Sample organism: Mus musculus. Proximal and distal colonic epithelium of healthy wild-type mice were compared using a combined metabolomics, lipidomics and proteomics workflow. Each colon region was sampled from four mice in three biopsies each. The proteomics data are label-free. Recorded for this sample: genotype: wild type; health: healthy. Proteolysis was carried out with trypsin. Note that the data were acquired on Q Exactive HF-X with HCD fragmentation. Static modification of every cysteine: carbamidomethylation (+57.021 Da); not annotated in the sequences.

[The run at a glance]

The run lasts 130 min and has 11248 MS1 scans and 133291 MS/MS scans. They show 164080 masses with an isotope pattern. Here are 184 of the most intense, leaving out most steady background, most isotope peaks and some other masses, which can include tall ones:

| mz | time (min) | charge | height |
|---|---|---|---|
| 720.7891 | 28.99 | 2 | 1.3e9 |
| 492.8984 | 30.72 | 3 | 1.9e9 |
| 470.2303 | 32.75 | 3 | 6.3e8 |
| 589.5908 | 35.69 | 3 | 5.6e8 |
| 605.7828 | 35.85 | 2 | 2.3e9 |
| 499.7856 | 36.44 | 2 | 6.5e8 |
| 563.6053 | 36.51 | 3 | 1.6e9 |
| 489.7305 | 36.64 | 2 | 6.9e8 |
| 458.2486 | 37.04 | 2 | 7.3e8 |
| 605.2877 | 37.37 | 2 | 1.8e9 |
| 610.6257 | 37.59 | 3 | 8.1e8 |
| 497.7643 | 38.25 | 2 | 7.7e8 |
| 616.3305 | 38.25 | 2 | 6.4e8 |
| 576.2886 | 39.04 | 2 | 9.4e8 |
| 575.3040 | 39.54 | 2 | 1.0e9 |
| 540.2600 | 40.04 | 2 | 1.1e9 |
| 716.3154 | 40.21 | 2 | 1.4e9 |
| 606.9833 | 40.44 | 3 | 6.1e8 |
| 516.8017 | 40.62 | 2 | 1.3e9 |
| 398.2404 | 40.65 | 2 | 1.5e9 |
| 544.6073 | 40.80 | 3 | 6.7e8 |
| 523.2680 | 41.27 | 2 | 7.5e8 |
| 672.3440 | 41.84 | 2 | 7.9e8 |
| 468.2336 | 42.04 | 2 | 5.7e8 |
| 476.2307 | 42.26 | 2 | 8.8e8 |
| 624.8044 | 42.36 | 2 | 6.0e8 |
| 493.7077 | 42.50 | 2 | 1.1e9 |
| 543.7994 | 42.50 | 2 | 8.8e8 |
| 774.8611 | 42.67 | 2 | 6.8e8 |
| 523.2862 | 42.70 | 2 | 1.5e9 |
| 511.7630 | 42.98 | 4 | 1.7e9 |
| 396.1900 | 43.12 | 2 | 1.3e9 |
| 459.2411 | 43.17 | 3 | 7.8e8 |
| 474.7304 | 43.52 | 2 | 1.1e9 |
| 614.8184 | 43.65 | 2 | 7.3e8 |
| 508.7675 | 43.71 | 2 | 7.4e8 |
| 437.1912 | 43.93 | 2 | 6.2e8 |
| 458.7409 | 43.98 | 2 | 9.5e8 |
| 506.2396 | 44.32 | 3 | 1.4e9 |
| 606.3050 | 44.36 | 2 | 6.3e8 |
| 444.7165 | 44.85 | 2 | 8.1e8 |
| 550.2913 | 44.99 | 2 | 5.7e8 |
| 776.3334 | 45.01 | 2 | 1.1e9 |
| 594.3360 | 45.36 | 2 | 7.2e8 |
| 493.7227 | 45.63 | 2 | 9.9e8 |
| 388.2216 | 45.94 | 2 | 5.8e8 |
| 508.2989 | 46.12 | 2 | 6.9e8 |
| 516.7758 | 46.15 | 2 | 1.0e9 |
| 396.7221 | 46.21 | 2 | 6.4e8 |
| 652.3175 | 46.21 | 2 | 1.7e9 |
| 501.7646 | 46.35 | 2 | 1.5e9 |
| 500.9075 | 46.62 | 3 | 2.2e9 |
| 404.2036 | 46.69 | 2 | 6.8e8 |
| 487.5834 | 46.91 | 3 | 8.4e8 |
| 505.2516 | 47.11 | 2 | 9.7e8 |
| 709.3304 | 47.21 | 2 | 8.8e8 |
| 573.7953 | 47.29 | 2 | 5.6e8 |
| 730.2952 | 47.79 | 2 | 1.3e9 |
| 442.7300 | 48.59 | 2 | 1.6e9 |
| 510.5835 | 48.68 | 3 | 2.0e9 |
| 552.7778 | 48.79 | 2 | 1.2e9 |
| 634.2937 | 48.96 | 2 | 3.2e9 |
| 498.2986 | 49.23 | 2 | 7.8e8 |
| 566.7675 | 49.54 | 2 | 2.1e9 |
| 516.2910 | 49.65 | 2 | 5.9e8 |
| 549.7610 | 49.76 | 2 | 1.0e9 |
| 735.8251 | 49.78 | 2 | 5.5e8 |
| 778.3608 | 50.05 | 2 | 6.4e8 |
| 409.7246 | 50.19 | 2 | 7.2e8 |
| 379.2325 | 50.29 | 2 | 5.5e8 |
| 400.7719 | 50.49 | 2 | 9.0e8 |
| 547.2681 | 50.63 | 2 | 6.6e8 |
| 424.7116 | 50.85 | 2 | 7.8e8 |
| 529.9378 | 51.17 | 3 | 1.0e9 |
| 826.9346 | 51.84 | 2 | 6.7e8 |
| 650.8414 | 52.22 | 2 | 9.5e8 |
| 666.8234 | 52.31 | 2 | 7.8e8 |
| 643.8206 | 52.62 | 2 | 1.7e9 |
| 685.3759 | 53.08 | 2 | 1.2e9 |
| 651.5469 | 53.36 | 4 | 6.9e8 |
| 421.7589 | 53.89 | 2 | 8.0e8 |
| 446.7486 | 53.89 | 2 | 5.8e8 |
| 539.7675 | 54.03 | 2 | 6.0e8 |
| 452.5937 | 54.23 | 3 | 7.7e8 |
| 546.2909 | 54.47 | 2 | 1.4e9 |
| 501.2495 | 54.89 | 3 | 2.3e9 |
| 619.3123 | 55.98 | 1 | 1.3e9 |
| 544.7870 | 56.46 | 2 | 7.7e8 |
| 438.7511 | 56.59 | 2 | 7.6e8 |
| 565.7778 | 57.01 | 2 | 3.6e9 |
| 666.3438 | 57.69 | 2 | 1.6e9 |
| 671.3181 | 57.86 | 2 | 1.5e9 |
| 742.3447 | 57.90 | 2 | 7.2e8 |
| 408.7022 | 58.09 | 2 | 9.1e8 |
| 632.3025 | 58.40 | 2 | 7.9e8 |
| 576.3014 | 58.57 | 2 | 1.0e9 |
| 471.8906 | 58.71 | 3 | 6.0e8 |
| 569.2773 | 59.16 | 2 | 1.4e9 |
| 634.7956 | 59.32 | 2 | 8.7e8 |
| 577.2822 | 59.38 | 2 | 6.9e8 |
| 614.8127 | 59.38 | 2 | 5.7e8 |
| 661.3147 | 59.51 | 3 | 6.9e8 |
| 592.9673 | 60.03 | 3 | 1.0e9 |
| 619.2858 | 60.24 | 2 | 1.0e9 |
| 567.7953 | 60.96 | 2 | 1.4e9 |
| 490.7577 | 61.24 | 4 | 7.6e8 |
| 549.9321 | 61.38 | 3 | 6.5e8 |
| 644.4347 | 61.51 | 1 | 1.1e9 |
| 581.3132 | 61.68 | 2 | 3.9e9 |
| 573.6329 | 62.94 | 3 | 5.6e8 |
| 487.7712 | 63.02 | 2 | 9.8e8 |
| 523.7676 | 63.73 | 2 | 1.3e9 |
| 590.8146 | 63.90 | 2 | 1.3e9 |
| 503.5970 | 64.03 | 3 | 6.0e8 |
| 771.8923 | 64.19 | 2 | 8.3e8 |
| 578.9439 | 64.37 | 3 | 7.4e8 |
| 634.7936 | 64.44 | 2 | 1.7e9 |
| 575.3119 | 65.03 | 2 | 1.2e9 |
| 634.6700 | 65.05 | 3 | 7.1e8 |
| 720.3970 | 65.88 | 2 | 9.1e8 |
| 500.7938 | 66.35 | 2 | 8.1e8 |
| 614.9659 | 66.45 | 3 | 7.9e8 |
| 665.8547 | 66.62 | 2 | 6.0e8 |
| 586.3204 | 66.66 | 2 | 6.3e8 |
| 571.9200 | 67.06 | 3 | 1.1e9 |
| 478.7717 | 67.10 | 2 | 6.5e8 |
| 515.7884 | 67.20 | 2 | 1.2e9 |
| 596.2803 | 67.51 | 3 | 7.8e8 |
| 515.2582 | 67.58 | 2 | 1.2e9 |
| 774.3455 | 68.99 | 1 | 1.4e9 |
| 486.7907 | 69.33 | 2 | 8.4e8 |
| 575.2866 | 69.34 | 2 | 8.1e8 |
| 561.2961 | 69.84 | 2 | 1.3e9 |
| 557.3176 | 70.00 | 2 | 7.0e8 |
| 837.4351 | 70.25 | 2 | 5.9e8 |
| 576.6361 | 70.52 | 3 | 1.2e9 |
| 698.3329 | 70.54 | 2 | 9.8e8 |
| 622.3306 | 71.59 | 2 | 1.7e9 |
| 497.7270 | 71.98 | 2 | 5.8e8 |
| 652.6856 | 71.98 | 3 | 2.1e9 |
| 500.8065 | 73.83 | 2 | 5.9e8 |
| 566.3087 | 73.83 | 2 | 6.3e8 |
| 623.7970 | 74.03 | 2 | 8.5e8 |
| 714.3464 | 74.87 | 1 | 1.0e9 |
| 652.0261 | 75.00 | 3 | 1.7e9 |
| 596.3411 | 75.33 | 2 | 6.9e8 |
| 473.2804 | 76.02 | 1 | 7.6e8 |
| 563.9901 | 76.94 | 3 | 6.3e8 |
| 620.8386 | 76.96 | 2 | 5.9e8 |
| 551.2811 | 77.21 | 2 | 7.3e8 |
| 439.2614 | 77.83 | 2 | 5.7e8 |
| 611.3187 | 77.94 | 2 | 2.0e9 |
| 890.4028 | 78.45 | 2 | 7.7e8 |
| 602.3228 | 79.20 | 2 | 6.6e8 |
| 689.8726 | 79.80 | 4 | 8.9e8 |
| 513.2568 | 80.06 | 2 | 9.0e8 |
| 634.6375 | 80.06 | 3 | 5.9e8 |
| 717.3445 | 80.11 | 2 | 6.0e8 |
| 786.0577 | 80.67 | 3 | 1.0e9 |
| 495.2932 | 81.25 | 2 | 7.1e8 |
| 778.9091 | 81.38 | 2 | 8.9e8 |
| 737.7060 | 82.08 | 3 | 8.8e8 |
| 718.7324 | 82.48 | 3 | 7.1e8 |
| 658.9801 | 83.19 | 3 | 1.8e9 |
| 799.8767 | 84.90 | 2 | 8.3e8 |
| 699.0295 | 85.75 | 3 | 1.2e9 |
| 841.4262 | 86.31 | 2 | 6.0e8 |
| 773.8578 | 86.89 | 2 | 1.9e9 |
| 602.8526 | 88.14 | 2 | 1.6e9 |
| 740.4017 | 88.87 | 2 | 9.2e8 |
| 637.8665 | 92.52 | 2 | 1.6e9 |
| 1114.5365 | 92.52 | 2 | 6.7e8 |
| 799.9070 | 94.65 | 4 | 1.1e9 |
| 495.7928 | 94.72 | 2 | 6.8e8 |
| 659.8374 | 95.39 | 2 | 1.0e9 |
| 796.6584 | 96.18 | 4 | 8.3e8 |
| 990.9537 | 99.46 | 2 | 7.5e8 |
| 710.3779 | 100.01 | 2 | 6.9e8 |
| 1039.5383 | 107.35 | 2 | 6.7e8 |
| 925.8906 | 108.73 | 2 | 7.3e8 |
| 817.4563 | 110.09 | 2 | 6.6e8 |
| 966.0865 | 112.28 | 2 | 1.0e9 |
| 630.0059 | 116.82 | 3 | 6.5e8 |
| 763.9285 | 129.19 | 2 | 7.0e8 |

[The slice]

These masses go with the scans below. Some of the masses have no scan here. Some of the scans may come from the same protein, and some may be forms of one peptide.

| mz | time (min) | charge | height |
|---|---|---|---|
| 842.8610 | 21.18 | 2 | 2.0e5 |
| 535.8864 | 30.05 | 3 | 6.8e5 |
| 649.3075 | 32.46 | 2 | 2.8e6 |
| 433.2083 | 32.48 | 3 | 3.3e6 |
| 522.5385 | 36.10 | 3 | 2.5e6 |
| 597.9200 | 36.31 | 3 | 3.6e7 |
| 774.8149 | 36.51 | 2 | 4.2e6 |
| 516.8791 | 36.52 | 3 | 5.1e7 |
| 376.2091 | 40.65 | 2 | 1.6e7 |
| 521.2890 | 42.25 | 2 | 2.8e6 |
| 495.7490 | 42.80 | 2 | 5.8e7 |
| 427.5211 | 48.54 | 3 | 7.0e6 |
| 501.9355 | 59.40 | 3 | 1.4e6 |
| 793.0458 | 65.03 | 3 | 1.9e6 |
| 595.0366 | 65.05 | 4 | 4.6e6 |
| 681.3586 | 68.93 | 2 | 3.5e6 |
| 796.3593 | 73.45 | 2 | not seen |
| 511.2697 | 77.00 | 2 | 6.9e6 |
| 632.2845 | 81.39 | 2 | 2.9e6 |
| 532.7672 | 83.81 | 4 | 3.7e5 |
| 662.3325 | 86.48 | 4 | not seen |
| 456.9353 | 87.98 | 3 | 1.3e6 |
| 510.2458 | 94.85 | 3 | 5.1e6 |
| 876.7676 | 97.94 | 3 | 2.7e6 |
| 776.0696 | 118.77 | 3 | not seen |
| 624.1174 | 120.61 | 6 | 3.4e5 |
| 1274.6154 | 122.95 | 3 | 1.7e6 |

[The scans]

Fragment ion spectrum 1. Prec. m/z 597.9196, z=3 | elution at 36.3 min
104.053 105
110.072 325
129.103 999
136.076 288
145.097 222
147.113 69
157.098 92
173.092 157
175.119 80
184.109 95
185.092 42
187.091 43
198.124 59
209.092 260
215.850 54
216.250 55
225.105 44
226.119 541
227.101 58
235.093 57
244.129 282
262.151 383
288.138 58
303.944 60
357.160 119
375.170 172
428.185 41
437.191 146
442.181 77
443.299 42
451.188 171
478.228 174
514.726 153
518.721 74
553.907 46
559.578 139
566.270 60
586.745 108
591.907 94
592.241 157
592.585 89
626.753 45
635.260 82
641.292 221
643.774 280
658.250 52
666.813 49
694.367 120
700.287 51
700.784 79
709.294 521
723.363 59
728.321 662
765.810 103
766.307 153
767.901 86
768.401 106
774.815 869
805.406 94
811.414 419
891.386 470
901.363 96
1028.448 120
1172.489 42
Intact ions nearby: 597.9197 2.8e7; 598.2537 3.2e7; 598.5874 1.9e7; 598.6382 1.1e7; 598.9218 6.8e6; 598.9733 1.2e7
Sequences that fit: {"DKMMNGSHYSYSESR": "99%"}
Peak annotations:
* 175.119 = y1
* 262.151 = y2
* 478.228 = y4
* 641.292 = y5
* 728.321 = y6
* 891.386 = y7
* 1028.448 = y8
* 514.726 = y8^2+
* 1172.489 = y10
* 643.774 = y11^2+
* 709.294 = y12^2+
* 774.815 = y13^2+
* 559.578 = y14^3+
* 244.129 = b2
* 375.170 = b3
* 901.363 = b8
* 451.188 = b8^2+
* 765.810 = b13^2+
* 437.191 = y7-H2O^2+
* 635.260 = y11-NH3^2+
* 700.287 = y12-H2O^2+
* 700.784 = y12-NH3^2+
* 766.307 = y13-NH3^2+
* 226.119 = b2-H2O
* 227.101 = b2-NH3
* 357.160 = b3-H2O
* 442.181 = b8-H2O^2+
* 592.241 = prec-NH3^3+
* 104.053 = immonium M
* 110.072 = immonium H
* 136.076 = immonium Y

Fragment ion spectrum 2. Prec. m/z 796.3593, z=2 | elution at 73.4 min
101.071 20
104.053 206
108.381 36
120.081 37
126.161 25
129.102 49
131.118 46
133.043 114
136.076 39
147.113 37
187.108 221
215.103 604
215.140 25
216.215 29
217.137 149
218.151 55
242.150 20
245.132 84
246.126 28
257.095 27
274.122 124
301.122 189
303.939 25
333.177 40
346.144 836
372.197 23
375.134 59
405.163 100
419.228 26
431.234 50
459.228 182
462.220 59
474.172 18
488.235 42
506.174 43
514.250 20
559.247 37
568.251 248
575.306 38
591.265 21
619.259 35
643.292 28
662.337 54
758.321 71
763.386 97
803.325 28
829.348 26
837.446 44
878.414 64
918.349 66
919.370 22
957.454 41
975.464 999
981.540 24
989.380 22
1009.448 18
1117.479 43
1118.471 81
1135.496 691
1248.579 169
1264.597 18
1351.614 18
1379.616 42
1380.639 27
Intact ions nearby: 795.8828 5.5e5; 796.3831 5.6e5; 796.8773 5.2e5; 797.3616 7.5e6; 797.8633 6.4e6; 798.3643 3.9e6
Sequences that fit: none found

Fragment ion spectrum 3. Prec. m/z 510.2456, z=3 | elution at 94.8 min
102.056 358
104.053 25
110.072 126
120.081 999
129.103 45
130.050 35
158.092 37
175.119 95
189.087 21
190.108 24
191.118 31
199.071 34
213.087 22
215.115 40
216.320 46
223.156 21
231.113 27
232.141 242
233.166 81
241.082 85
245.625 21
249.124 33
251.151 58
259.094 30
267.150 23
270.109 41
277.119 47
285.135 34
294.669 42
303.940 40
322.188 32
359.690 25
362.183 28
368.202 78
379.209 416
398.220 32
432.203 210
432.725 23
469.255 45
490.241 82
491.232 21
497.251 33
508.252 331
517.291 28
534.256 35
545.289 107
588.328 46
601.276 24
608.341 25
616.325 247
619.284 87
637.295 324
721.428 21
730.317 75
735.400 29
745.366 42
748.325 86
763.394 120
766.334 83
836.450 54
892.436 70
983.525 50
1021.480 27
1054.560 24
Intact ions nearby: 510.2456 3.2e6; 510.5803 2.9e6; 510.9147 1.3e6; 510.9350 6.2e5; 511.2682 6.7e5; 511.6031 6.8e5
Sequences that fit: {"FFHLAFEEEFGR": "99%"}
Peak annotations:
* 175.119 = y1
* 232.141 = y2
* 379.209 = y3
* 190.108 = y3^2+
* 508.252 = y4
* 637.295 = y5
* 766.334 = y6
* 432.203 = b3
* 545.289 = b4
* 616.325 = b5
* 763.394 = b6
* 892.436 = b7
* 1021.480 = b8
* 158.092 = y1-NH3
* 215.115 = y2-NH3
* 362.183 = y3-NH3
* 490.241 = y4-H2O
* 245.625 = y4-H2O^2+
* 619.284 = y5-H2O
* 748.325 = y6-H2O
* 267.150 = a2
* 517.291 = a4
* 588.328 = a5
* 735.400 = a6
* 223.156 = internal HL-CO
* 241.082 = internal EE-H2O
* 249.124 = internal FE-CO
* 251.151 = internal HL
* 259.094 = internal EE
* 277.119 = internal FE
* 285.135 = internal FH
* 322.188 = internal HLA
* 398.220 = internal FHL
* 469.255 = internal FHLA
* 102.056 = immonium E
* 110.072 = immonium H
* 120.081 = immonium F
Likely interfering peptide: FLDTAFDLDAFKK/3 at m/z 510.93, with y5 608.341, y6 721.428, y7 836.450, y8 983.525, y9 1054.560

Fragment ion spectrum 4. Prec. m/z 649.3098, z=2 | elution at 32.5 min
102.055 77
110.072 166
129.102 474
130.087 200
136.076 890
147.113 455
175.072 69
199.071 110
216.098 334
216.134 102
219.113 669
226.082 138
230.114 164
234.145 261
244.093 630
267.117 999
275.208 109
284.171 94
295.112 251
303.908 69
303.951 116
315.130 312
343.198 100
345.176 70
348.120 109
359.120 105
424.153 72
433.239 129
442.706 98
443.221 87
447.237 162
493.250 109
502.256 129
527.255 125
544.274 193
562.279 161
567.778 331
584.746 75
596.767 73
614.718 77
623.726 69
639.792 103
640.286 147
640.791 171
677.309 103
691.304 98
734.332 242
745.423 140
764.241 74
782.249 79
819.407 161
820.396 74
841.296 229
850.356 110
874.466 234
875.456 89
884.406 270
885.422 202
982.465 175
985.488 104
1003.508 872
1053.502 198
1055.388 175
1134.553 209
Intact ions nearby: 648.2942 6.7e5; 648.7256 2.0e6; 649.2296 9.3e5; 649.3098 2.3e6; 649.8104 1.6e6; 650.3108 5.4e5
Sequences that fit: {"YMEENDQLKK": "99%"}
Peak annotations:
* 147.113 = y1
* 275.208 = y2
* 745.423 = y6
* 874.466 = y7
* 1003.508 = y8
* 502.256 = y8^2+
* 1134.553 = y9
* 567.778 = y9^2+
* 295.112 = b2
* 424.153 = b3
* 129.102 = y1-H2O
* 130.087 = y1-NH3
* 493.250 = y8-H2O^2+
* 267.117 = a2
* 640.791 = prec-NH3^2+
* 216.098 = internal EN-CO
* 226.082 = internal EN-H2O
* 244.093 = internal EN
* 359.120 = internal END
* 102.055 = immonium E
* 136.076 = immonium Y

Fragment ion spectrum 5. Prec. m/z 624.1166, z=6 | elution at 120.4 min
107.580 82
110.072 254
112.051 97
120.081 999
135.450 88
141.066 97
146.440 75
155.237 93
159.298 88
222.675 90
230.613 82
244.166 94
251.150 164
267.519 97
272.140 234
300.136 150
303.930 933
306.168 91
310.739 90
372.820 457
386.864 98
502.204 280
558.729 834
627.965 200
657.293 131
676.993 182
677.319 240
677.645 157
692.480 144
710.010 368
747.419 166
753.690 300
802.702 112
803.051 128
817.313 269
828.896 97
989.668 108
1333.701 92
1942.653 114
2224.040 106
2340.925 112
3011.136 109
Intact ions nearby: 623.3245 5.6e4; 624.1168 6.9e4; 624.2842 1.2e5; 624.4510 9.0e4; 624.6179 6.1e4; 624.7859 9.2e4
Sequences that fit: {"HLYTADMFTHGIQSAAHFVM(+15.99)FFAPWCGHCQR": "35%", "HLYTADM(+15.99)FTHGIQSAAHFVMFFAPWCGHCQR": "25%", "none of these": "40%"}
Localization is not certain.
Peak annotations, taking the likeliest candidate:
* 657.293 = y5
* 817.313 = y6
* 502.204 = y7^2+
* 251.150 = b2
* 627.965 = b17^3+
* 676.993 = b18^3+
* 710.010 = b19^3+
* 110.072 = immonium H
* 120.081 = immonium F

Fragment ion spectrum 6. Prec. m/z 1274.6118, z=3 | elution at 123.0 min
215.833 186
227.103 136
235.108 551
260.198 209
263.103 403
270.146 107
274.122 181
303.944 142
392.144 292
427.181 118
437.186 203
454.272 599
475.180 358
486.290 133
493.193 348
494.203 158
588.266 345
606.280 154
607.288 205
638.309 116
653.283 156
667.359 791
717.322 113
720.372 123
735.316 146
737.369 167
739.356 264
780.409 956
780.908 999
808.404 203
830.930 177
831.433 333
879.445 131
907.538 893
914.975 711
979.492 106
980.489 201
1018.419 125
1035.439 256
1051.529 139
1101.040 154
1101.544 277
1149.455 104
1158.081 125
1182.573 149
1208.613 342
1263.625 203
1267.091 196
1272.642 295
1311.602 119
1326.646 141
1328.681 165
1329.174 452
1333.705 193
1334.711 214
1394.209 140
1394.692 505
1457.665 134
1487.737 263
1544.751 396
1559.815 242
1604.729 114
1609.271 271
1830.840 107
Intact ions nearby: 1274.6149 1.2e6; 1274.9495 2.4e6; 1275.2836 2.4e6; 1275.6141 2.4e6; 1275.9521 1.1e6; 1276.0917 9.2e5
Sequences that fit: {"DFETLENWMLQTLNEEPATPEPEAEPPRAPELK": "99%"}
Peak annotations:
* 260.198 = y2
* 486.290 = y4
* 907.538 = y8
* 454.272 = y8^2+
* 1333.705 = y12
* 667.359 = y12^2+
* 1559.815 = y14
* 780.409 = y14^2+
* 830.930 = y15^2+
* 914.975 = y17^2+
* 979.492 = y18^2+
* 1101.040 = y20^2+
* 1328.681 = y24^2+
* 1394.209 = y25^2+
* 263.103 = b2
* 392.144 = b3
* 493.193 = b4
* 606.280 = b5
* 735.316 = b6
* 1035.439 = b8
* 1263.625 = y23-NH3^2+
* 475.180 = b4-H2O
* 588.266 = b5-H2O
* 1018.419 = b8-NH3
* 1149.455 = b9-NH3
* 1604.729 = b13-NH3
* 235.108 = a2
* 227.103 = internal EP
* 270.146 = internal PAT
* 427.181 = internal EEPA
* 653.283 = internal PEPEAE
* 780.908 = y14^2+ M+1
* 831.433 = y15^2+ M+1
* 1101.544 = y20^2+ M+1
* 1329.174 = y24^2+ M+1
* 1334.711 = y12 M+1
Likely interfering peptide: LCYVALDFEQEMATAASSSSLEK/2 at m/z 1275.60, with b2 274.122, b3 437.186, b5 607.288, b6 720.372, y7 737.369, y8 808.404, y9 879.445, y10 980.489, y11 1051.529, y12 1182.573, y13 1311.602

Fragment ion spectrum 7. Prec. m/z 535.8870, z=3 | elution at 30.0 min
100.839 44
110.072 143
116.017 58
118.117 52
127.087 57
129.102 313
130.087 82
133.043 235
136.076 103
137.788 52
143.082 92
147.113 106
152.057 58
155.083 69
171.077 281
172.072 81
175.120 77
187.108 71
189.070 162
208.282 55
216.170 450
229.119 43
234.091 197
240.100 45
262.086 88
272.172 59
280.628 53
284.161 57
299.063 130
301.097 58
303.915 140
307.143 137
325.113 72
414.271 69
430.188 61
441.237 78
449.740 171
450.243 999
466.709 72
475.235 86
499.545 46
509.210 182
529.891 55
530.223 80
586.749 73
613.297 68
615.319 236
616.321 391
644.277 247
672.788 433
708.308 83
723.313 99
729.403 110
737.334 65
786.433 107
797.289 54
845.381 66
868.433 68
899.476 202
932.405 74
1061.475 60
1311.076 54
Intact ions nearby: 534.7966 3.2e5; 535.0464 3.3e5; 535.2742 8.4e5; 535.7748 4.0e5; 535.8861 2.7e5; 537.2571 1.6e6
Sequences that fit: {"CTGPEESHCLQCK": "99%"}
Peak annotations:
* 147.113 = y1
* 307.143 = y2
* 845.381 = y6
* 932.405 = y7
* 466.709 = y7^2+
* 644.277 = y10^2+
* 672.788 = y11^2+
* 723.313 = y12^2+
* 262.086 = b2
* 129.102 = y1-H2O
* 130.087 = y1-NH3
* 586.749 = y9-H2O^2+
* 301.097 = b3-H2O
* 133.043 = a1
* 234.091 = a2
* 110.072 = immonium H

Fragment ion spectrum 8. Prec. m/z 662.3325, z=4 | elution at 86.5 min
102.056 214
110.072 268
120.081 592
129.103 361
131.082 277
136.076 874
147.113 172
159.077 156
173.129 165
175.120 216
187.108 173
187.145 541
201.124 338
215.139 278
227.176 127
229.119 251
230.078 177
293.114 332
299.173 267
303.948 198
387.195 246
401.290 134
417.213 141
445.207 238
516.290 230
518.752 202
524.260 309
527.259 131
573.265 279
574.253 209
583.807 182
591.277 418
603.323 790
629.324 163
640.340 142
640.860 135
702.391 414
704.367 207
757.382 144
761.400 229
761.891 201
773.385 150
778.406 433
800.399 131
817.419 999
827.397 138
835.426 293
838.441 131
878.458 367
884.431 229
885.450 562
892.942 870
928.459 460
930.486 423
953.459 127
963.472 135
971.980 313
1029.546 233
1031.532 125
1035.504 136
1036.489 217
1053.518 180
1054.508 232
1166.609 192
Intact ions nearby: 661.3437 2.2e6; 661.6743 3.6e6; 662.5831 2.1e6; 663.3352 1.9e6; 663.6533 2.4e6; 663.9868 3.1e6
Sequences that fit: {"QGLYELSAN(+0.98)NFELHVSQGNHFIK": "85%", "QGLYELSANN(+0.98)FELHVSQGNHFIK": "10%"}
Localization is not certain.
Peak annotations, taking the likeliest candidate:
* 147.113 = y1
* 930.486 = y8
* 1029.546 = y9
* 1166.609 = y10
* 583.807 = y10^2+
* 640.340 = y11^2+
* 778.406 = y13^2+
* 835.426 = y14^2+
* 892.942 = y15^2+
* 928.459 = y16^2+
* 971.980 = y17^2+
* 299.173 = b3
* 591.277 = b5
* 704.367 = b6
* 129.103 = y1-H2O
* 884.431 = y15-NH3^2+
* 963.472 = y17-NH3^2+
* 445.207 = b4-NH3
* 573.265 = b5-H2O
* 574.253 = b5-NH3
* 773.385 = b7-H2O
* 131.082 = internal SA-CO
* 159.077 = internal SA
* 173.129 = internal LS-CO
* 187.108 = internal VS
* 201.124 = internal LS
* 230.078 = internal N(+0.98)N
* 293.114 = internal YE
* 527.259 = internal FELH
* 102.056 = immonium E
* 110.072 = immonium H
* 120.081 = immonium F
* 136.076 = immonium Y

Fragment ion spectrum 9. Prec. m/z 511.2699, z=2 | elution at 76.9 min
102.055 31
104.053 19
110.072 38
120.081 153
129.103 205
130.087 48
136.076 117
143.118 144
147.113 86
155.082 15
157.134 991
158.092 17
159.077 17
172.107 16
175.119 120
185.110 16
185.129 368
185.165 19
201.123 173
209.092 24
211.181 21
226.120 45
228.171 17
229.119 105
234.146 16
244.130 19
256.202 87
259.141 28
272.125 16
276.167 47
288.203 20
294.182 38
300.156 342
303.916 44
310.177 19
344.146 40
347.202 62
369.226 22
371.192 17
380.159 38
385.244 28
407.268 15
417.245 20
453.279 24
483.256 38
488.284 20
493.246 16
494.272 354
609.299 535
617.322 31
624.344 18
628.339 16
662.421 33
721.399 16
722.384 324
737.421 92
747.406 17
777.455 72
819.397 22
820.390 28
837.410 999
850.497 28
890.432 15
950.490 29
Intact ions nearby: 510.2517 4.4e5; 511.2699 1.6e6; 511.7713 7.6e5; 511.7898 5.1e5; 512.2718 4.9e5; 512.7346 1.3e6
Sequences that fit: {"ALDIDFATR": "99%"}
Peak annotations:
* 175.119 = y1
* 276.167 = y2
* 347.202 = y3
* 494.272 = y4
* 609.299 = y5
* 722.384 = y6
* 837.410 = y7
* 950.490 = y8
* 185.129 = b2
* 300.156 = b3
* 158.092 = y1-NH3
* 259.141 = y2-NH3
* 819.397 = y7-H2O
* 820.390 = y7-NH3
* 157.134 = a2
* 201.123 = internal LD-CO
* 229.119 = internal LD
* 344.146 = internal DID
* 120.081 = immonium F

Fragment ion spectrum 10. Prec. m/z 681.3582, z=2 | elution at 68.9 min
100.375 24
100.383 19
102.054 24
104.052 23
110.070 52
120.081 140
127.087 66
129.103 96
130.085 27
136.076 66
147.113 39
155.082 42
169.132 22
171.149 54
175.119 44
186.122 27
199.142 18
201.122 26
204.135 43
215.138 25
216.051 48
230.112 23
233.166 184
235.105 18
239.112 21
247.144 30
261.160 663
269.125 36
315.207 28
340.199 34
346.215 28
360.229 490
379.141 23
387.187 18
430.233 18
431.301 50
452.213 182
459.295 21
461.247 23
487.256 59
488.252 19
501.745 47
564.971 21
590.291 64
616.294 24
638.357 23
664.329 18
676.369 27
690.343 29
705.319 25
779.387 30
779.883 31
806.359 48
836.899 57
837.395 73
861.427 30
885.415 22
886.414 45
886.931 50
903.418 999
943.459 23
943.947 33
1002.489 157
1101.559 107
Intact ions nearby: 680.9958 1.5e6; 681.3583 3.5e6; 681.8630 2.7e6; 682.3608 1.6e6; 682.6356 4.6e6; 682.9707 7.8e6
Sequences that fit: {"LFVVPTDESQAR": "99%"}
Peak annotations:
* 175.119 = y1
* 461.247 = y4
* 590.291 = y5
* 705.319 = y6
* 806.359 = y7
* 903.418 = y8
* 452.213 = y8^2+
* 1002.489 = y9
* 501.745 = y9^2+
* 1101.559 = y10
* 261.160 = b2
* 360.229 = b3
* 459.295 = b4
* 885.415 = y8-H2O
* 233.166 = a2
* 431.301 = a4
* 247.144 = internal FV
* 346.215 = internal FVV
* 102.054 = immonium E
* 120.081 = immonium F

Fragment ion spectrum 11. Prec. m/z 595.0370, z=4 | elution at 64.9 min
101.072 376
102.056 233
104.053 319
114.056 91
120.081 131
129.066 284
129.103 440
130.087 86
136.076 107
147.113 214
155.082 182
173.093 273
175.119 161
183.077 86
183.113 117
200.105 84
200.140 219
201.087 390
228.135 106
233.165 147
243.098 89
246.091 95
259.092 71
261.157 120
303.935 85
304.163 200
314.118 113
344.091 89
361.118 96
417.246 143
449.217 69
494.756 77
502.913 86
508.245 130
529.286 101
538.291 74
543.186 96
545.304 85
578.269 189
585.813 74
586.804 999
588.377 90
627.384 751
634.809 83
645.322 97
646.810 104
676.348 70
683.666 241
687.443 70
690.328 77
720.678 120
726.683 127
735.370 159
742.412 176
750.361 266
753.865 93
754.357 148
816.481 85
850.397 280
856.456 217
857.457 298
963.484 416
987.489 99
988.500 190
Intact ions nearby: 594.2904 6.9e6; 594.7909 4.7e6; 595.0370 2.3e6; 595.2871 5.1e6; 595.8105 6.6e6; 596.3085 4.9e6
Sequences that fit: {"GAAEDGDKLDIGNTEMKLEENK": "90%"}
Peak annotations:
* 147.113 = y1
* 261.157 = y2
* 646.810 = y11^2+
* 645.322 = y17^3+
* 683.666 = y18^3+
* 726.683 = y19^3+
* 750.361 = y20^3+
* 129.066 = b2
* 200.105 = b3
* 129.103 = y1-H2O
* 130.087 = y1-NH3
* 742.412 = y6-H2O
* 101.072 = a2
* 102.056 = immonium E
* 104.053 = immonium M
Likely interfering peptide: QVLDNLTMEK/2 at m/z 595.81, with b2 228.135, y4 508.245, y6 735.370, y7 850.397, y8 963.484

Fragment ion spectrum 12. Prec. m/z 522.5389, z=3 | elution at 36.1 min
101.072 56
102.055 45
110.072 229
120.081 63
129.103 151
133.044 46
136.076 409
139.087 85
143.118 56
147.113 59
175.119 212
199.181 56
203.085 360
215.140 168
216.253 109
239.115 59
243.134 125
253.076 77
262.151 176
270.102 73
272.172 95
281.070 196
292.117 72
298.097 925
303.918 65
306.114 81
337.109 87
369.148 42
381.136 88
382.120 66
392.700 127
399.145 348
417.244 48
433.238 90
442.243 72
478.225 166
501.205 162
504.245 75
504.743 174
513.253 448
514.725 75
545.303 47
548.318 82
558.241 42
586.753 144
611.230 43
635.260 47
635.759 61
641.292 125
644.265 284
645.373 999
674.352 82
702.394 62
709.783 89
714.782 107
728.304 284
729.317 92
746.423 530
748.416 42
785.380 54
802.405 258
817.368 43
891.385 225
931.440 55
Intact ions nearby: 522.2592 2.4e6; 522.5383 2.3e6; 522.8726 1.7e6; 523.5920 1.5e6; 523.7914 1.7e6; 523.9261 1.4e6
Compared with scan 1, the neutral mass is about 226.14 Da lighter. Recurring here: scan 1's y1, y2, y4, y5, y7 and y8^2+.
Sequences that fit: {"M(+15.99)MN(+0.98)GSHYSYSESR": "75%", "MM(+15.99)N(+0.98)GSHYSYSESR": "25%"}
Localization is not certain.
Peak annotations, taking the likeliest candidate:
* 175.119 = y1
* 262.151 = y2
* 478.225 = y4
* 641.292 = y5
* 891.385 = y7
* 514.725 = y8^2+
* 558.241 = y9^2+
* 586.753 = y10^2+
* 644.265 = y11^2+
* 709.783 = y12^2+
* 635.260 = y11-H2O^2+
* 635.759 = y11-NH3^2+
* 501.205 = prec-CH4SO^3+
* 102.055 = immonium E
* 110.072 = immonium H
* 136.076 = immonium Y

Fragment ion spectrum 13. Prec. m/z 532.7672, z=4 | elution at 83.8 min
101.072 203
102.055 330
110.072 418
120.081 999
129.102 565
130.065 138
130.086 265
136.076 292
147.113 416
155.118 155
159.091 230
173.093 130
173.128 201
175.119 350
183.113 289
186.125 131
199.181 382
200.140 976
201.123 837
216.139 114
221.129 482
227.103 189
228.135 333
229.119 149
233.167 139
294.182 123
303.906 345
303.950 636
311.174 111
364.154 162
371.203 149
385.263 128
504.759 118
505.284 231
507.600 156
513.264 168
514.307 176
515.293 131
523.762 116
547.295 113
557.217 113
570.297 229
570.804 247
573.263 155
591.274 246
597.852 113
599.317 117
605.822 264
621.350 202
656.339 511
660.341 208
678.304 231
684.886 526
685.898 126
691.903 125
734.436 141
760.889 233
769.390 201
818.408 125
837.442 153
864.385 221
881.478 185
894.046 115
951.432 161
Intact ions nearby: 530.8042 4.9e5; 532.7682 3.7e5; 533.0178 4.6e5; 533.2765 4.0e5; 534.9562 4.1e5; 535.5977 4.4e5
Sequences that fit: {"NLTFDPETANQYLHLSHK": "99%"}
Peak annotations:
* 147.113 = y1
* 371.203 = y3
* 621.350 = y5
* 311.174 = y5^2+
* 734.436 = y6
* 570.297 = y9^2+
* 605.822 = y10^2+
* 656.339 = y11^2+
* 769.390 = y13^2+
* 513.264 = y13^3+
* 228.135 = b2
* 591.274 = b5
* 129.102 = y1-H2O
* 130.086 = y1-NH3
* 504.759 = y8-NH3^2+
* 760.889 = y13-NH3^2+
* 818.408 = y14-NH3^2+
* 573.263 = b5-H2O
* 200.140 = a2
* 101.072 = immonium Q
* 102.055 = immonium E
* 110.072 = immonium H
* 120.081 = immonium F
* 136.076 = immonium Y

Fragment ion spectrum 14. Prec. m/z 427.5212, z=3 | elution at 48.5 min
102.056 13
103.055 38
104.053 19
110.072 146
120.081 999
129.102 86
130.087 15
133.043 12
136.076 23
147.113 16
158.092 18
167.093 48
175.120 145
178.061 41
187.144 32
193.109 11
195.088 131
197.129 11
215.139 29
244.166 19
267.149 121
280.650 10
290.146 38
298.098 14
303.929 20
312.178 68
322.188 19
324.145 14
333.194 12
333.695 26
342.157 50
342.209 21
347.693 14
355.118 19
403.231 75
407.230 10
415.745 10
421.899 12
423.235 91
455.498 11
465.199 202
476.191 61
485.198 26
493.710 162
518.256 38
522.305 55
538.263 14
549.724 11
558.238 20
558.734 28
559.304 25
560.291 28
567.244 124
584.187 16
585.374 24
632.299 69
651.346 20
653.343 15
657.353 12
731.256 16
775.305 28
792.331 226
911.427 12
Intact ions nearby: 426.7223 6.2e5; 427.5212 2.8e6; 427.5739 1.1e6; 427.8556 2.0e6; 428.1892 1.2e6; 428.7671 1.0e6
Sequences that fit: {"FFGHCNDLDR": "99%"}
Peak annotations:
* 175.120 = y1
* 290.146 = y2
* 403.231 = y3
* 518.256 = y4
* 632.299 = y5
* 792.331 = y6
* 465.199 = y7^2+
* 493.710 = y8^2+
* 567.244 = y9^2+
* 158.092 = y1-NH3
* 775.305 = y6-NH3
* 485.198 = y8-NH3^2+
* 558.238 = y9-H2O^2+
* 558.734 = y9-NH3^2+
* 267.149 = a2
* 167.093 = internal GH-CO
* 195.088 = internal GH
* 298.098 = internal HC
* 342.157 = internal FGH
* 355.118 = internal GHC
* 110.072 = immonium H
* 120.081 = immonium F
* 133.043 = immonium C(cam)

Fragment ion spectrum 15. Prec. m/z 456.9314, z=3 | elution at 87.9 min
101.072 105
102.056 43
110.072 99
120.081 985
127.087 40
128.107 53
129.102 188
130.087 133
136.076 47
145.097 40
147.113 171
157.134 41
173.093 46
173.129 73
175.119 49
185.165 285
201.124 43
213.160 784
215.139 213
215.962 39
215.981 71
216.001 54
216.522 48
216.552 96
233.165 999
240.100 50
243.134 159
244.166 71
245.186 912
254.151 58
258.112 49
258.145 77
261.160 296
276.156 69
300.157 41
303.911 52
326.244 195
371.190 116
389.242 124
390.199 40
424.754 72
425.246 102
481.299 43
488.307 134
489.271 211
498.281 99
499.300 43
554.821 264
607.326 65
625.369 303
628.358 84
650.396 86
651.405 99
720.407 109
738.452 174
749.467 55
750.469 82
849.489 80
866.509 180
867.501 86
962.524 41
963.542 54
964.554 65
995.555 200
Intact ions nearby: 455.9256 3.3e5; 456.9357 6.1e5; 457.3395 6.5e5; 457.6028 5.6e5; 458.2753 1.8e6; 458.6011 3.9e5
Sequences that fit: {"LFLEQIHVLEK": "90%"}
Peak annotations:
* 147.113 = y1
* 276.156 = y2
* 389.242 = y3
* 488.307 = y4
* 625.369 = y5
* 738.452 = y6
* 866.509 = y7
* 995.555 = y8
* 498.281 = y8^2+
* 554.821 = y9^2+
* 628.358 = y10^2+
* 261.160 = b2
* 129.102 = y1-H2O
* 130.087 = y1-NH3
* 258.145 = y2-H2O
* 849.489 = y7-NH3
* 424.754 = y7-H2O^2+
* 425.246 = y7-NH3^2+
* 489.271 = y8-H2O^2+
* 233.165 = a2
* 185.165 = internal VL-CO
* 213.160 = internal VL
* 215.139 = internal LE-CO
* 243.134 = internal LE
* 371.190 = internal LEQ
* 101.072 = immonium Q
* 102.056 = immonium E
* 110.072 = immonium H
* 120.081 = immonium F

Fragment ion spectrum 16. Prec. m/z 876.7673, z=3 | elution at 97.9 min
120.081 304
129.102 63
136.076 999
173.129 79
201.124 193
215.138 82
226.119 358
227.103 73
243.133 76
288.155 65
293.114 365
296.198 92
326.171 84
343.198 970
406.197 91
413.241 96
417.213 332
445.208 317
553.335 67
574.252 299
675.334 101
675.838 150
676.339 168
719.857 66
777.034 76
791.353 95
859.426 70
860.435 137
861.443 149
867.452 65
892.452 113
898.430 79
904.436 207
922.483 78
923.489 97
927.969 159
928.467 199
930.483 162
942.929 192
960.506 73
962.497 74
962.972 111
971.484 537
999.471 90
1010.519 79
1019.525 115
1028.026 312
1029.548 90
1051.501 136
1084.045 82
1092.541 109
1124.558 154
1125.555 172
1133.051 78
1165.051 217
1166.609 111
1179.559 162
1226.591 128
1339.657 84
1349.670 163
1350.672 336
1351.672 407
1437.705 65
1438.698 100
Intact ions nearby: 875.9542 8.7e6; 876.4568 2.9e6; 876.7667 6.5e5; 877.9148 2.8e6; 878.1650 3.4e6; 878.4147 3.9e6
Compared with scan 8, the neutral mass is about 18.02 Da lighter. The peaks in common include that scan's y8, y9 and y10.
Sequences that fit: {"(-17.03)-QGLYELSANNFELHVSQGNHFIK": "90%"}
Peak annotations:
* 930.483 = y8
* 1029.548 = y9
* 1166.609 = y10
* 892.452 = y15^2+
* 927.969 = y16^2+
* 971.484 = y17^2+
* 1028.026 = y18^2+
* 1092.541 = y19^2+
* 445.208 = b4
* 574.252 = b5
* 129.102 = y1-H2O
* 962.972 = y17-NH3^2+
* 1084.045 = y19-NH3^2+
* 417.213 = a4
* 406.197 = internal LYE
* 120.081 = immonium F
* 136.076 = immonium Y
* 928.467 = y16^2+ M+1
Likely interfering peptide: FRCPETLFQPSFIGMESAGIHETTYNSIM(+15.99)K/4 at m/z 877.66, with b6 791.353, b7 904.436, b8 1051.501, b9 1179.559

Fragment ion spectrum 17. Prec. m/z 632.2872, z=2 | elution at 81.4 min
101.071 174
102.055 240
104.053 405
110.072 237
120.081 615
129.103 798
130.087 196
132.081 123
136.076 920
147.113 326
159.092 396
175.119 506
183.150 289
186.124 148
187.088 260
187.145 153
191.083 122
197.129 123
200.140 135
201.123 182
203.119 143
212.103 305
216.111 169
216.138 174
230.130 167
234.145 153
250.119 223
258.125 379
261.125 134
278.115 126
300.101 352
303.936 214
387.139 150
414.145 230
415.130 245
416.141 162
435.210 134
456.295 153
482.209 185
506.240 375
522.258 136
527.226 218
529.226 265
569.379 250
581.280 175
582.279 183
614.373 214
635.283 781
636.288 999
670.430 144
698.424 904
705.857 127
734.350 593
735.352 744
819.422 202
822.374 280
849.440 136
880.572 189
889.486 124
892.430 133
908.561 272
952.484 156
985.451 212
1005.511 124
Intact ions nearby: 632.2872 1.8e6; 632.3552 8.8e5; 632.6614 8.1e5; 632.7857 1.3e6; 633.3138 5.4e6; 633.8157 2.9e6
Sequences that fit: unassigned

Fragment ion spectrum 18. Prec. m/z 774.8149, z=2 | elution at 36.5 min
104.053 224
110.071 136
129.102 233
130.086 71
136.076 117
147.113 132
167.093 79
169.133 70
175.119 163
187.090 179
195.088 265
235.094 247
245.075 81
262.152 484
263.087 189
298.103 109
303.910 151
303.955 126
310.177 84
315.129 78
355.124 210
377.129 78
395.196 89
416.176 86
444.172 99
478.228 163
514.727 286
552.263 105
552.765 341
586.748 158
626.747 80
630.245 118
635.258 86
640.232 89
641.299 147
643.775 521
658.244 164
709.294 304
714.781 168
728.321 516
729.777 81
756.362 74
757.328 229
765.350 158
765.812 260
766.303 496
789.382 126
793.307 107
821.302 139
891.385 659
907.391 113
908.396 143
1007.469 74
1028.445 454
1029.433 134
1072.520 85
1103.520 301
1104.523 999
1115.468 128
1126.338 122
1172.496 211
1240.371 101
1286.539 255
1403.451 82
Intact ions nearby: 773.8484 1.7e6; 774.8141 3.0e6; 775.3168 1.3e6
Compared with scan 1, the neutral mass is about 243.12 Da lighter. Recurring here: scan 1's y5, y6, y7, y8, y8^2+, y10, y11^2+ and y12^2+. Shifted by that mass: scan 1's b8 to 658.244 (b6 here).
Sequences that fit: {"MMNGSHYSYSESR": "99%"}
Peak annotations:
* 175.119 = y1
* 262.152 = y2
* 478.228 = y4
* 641.299 = y5
* 728.321 = y6
* 891.385 = y7
* 1028.445 = y8
* 514.727 = y8^2+
* 1115.468 = y9
* 1172.496 = y10
* 586.748 = y10^2+
* 1286.539 = y11
* 643.775 = y11^2+
* 709.294 = y12^2+
* 263.087 = b2
* 377.129 = b3
* 658.244 = b6
* 821.302 = b7
* 635.258 = y11-NH3^2+
* 245.075 = b2-H2O
* 640.232 = b6-H2O
* 235.094 = a2
* 630.245 = a6
* 793.307 = a7
* 765.812 = prec-H2O^2+
* 766.303 = prec-NH3^2+
* 104.053 = immonium M
* 110.071 = immonium H
* 136.076 = immonium Y

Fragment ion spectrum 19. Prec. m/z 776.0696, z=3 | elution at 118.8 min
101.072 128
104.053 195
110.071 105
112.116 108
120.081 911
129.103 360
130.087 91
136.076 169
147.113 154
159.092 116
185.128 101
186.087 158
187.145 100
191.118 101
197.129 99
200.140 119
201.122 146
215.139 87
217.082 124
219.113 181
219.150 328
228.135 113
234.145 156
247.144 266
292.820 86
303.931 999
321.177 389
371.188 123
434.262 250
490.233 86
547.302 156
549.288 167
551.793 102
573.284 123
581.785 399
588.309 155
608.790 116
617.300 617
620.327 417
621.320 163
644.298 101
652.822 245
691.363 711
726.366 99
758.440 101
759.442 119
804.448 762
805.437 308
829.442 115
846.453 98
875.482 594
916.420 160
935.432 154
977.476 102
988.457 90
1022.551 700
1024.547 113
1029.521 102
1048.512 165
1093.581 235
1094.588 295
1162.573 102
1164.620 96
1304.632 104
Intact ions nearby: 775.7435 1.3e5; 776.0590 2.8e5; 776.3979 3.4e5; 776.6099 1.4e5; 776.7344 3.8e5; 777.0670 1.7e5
Sequences that fit: {"VFQDKDAMLNAAFALAADISSK": "90%"}
Peak annotations:
* 147.113 = y1
* 234.145 = y2
* 321.177 = y3
* 434.262 = y4
* 549.288 = y5
* 620.327 = y6
* 691.363 = y7
* 804.448 = y8
* 875.482 = y9
* 1022.551 = y10
* 1093.581 = y11
* 547.302 = y11^2+
* 1164.620 = y12
* 247.144 = b2
* 490.233 = b4
* 935.432 = b8
* 1048.512 = b9
* 1162.573 = b10
* 581.785 = b10^2+
* 617.300 = b11^2+
* 1304.632 = b12
* 652.822 = b12^2+
* 129.103 = y1-H2O
* 130.087 = y1-NH3
* 608.790 = b11-NH3^2+
* 644.298 = b12-NH3^2+
* 219.150 = a2
* 185.128 = internal AL
* 186.087 = internal NA
* 191.118 = internal AF-CO
* 200.140 = internal LN-CO
* 201.122 = internal IS
* 219.113 = internal AF
* 228.135 = internal LN
* 101.072 = immonium Q
* 104.053 = immonium M
* 120.081 = immonium F
* 1094.588 = y11 M+1

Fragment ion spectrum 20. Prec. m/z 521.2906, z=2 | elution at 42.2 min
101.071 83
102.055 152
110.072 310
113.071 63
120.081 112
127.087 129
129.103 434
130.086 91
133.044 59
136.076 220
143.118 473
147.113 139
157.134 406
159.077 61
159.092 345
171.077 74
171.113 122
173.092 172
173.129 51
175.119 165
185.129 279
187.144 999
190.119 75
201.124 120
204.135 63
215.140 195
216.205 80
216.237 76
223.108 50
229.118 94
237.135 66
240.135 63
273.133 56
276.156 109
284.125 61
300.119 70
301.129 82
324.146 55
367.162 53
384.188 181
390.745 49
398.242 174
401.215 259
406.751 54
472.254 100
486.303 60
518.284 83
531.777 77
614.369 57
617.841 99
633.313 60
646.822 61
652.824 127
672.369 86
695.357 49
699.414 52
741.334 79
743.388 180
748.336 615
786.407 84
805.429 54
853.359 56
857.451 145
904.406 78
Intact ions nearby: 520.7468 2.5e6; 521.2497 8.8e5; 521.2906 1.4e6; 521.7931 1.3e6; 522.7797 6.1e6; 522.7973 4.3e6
Sequences that fit: unassigned

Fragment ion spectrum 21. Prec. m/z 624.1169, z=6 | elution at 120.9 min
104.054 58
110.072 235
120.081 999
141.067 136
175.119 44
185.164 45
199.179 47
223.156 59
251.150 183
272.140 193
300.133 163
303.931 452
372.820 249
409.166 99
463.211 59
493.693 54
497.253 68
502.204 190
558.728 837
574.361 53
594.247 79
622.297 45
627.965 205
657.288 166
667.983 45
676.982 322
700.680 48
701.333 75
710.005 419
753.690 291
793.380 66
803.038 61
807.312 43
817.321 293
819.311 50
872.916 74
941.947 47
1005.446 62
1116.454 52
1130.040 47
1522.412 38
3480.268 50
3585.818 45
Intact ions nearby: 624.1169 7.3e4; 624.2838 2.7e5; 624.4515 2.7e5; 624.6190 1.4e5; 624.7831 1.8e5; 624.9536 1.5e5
Sequences that fit: {"HLYTADMFTHGIQSAAHFVMFFAPW(+15.99)CGHCQR": "55%", "HLYTADMFTHGIQSAAHFVMFFAP(+15.99)WCGHCQR": "30%", "none of these": "15%"}
Localization is not certain.
Peak annotations, taking the likeliest candidate:
* 175.119 = y1
* 463.211 = y3
* 657.288 = y5
* 817.321 = y6
* 409.166 = y6^2+
* 1116.454 = y8
* 558.728 = y8^2+
* 372.820 = y8^3+
* 594.247 = y9^2+
* 251.150 = b2
* 701.333 = b6
* 872.916 = b16^2+
* 627.965 = b17^3+
* 676.982 = b18^3+
* 710.005 = b19^3+
* 1130.040 = b20^2+
* 753.690 = b20^3+
* 497.253 = b4-H2O
* 223.156 = a2
* 272.140 = internal PW(+15.99)-CO
* 300.133 = internal PW(+15.99)
* 104.054 = immonium M
* 110.072 = immonium H
* 120.081 = immonium F

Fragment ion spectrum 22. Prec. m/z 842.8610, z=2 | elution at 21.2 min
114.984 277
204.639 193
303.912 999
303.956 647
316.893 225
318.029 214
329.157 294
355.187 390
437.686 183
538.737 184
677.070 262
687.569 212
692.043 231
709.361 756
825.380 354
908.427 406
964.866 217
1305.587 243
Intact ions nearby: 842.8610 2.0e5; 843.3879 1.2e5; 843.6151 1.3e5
Sequences that fit: {"RDEECSELSM(+15.99)VADK": "50%", "none of these": "50%"}
Peak annotations:
* 908.427 = y8

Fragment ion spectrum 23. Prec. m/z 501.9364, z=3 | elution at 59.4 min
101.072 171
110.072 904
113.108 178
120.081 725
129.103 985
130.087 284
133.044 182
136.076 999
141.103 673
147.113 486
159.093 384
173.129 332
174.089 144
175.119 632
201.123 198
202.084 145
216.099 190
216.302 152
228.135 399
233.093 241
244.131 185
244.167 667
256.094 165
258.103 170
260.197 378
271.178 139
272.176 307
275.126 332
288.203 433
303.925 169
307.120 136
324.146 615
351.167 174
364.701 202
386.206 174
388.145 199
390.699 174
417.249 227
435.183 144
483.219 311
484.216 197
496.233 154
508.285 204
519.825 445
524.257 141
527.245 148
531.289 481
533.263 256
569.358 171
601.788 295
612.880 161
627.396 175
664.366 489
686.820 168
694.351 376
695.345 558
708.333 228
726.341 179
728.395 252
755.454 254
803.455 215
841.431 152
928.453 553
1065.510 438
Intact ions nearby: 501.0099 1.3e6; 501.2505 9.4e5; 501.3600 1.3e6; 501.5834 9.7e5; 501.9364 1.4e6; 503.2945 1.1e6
Sequences that fit: {"VSDHSVTLGVTYPK as its M+1 isotope": "90%"}
Peak annotations:
* 147.113 = y1
* 244.167 = y2
* 508.285 = y4
* 664.366 = y6
* 726.341 = b7
* 129.103 = y1-H2O
* 130.087 = y1-NH3
* 708.333 = b7-H2O
* 110.072 = immonium H
* 136.076 = immonium Y

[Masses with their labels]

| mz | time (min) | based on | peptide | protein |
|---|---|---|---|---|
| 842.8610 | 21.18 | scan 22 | RDEECSELSM(+15.99)VADK (only a guess) | Mup2 (or a close relative), if the peptide is right |
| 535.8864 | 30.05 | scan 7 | CTGPEESHCLQCK | Creld1 |
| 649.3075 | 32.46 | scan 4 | YMEENDQLKK | Bcap31 |
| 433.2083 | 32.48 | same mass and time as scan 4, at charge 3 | YMEENDQLKK | Bcap31 |
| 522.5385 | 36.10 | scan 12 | M(+15.99)MN(+0.98)GSHYSYSESR (site uncertain) | Park7 |
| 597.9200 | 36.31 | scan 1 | DKMMNGSHYSYSESR | Park7 |
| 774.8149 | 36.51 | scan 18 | MMNGSHYSYSESR | Park7 |
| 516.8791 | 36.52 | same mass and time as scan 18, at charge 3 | MMNGSHYSYSESR | Park7 |
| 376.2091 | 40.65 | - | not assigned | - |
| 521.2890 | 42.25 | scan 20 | not assigned | - |
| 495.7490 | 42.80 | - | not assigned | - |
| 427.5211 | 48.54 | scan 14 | FFGHCNDLDR | Cmc2 |
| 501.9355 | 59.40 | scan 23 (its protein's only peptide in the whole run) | VSDHSVTLGVTYPK as its M+1 isotope | Trim65 (rests on one peptide) |
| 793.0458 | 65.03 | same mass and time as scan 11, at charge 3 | GAAEDGDKLDIGNTEMKLEENK | Bcap31 |
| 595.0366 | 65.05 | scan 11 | GAAEDGDKLDIGNTEMKLEENK | Bcap31 |
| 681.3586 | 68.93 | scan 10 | LFVVPTDESQAR | Pld3 |
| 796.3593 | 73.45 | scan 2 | not assigned | - |
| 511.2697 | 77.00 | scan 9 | ALDIDFATR | Rbp2 |
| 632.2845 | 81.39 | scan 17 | not assigned | - |
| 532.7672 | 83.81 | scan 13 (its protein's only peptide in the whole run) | NLTFDPETANQYLHLSHK | Trim65 (rests on one peptide) |
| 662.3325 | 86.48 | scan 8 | QGLYELSAN(+0.98)NFELHVSQGNHFIK (site uncertain) | Txndc5 |
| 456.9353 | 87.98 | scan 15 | LFLEQIHVLEK | Mup2 |
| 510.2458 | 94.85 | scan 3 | FFHLAFEEEFGR | Eif3i |
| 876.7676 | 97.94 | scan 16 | (-17.03)-QGLYELSANNFELHVSQGNHFIK | Txndc5 |
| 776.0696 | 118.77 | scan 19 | VFQDKDAMLNAAFALAADISSK | Ech1 |
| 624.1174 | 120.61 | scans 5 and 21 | HLYTADMFTHGIQSAAHFVMFFAPW(+15.99)CGHCQR (site uncertain) | Txndc5 |
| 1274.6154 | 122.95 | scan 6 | DFETLENWMLQTLNEEPATPEPEAEPPRAPELK | Txndc5 |

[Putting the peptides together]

- Scans 1, 12 and 18: 2 peptides of Parkinson disease protein 7 homolog (Park7, Q99LX0). These scans cover residues 131-145 of its 189 residues.
- Scans 4 and 11: 2 peptides of B-cell receptor-associated protein 31 (Bcap31, Q61335). These scans cover residues 150-181 of its 245 residues.
- Scans 6, 8, 16 and 21: 3 peptides of Thioredoxin domain-containing protein 5 (Txndc5, Q91W90). These scans cover residues 50-80 and 142-197 of its 417 residues. Scan 5 may belong here too.
- Scans 13 and 23: 2 peptides of E3 ubiquitin-protein ligase TRIM65 (Trim65, Q8BFW4). These scans cover residues 335-352 and 393-406 of its 522 residues.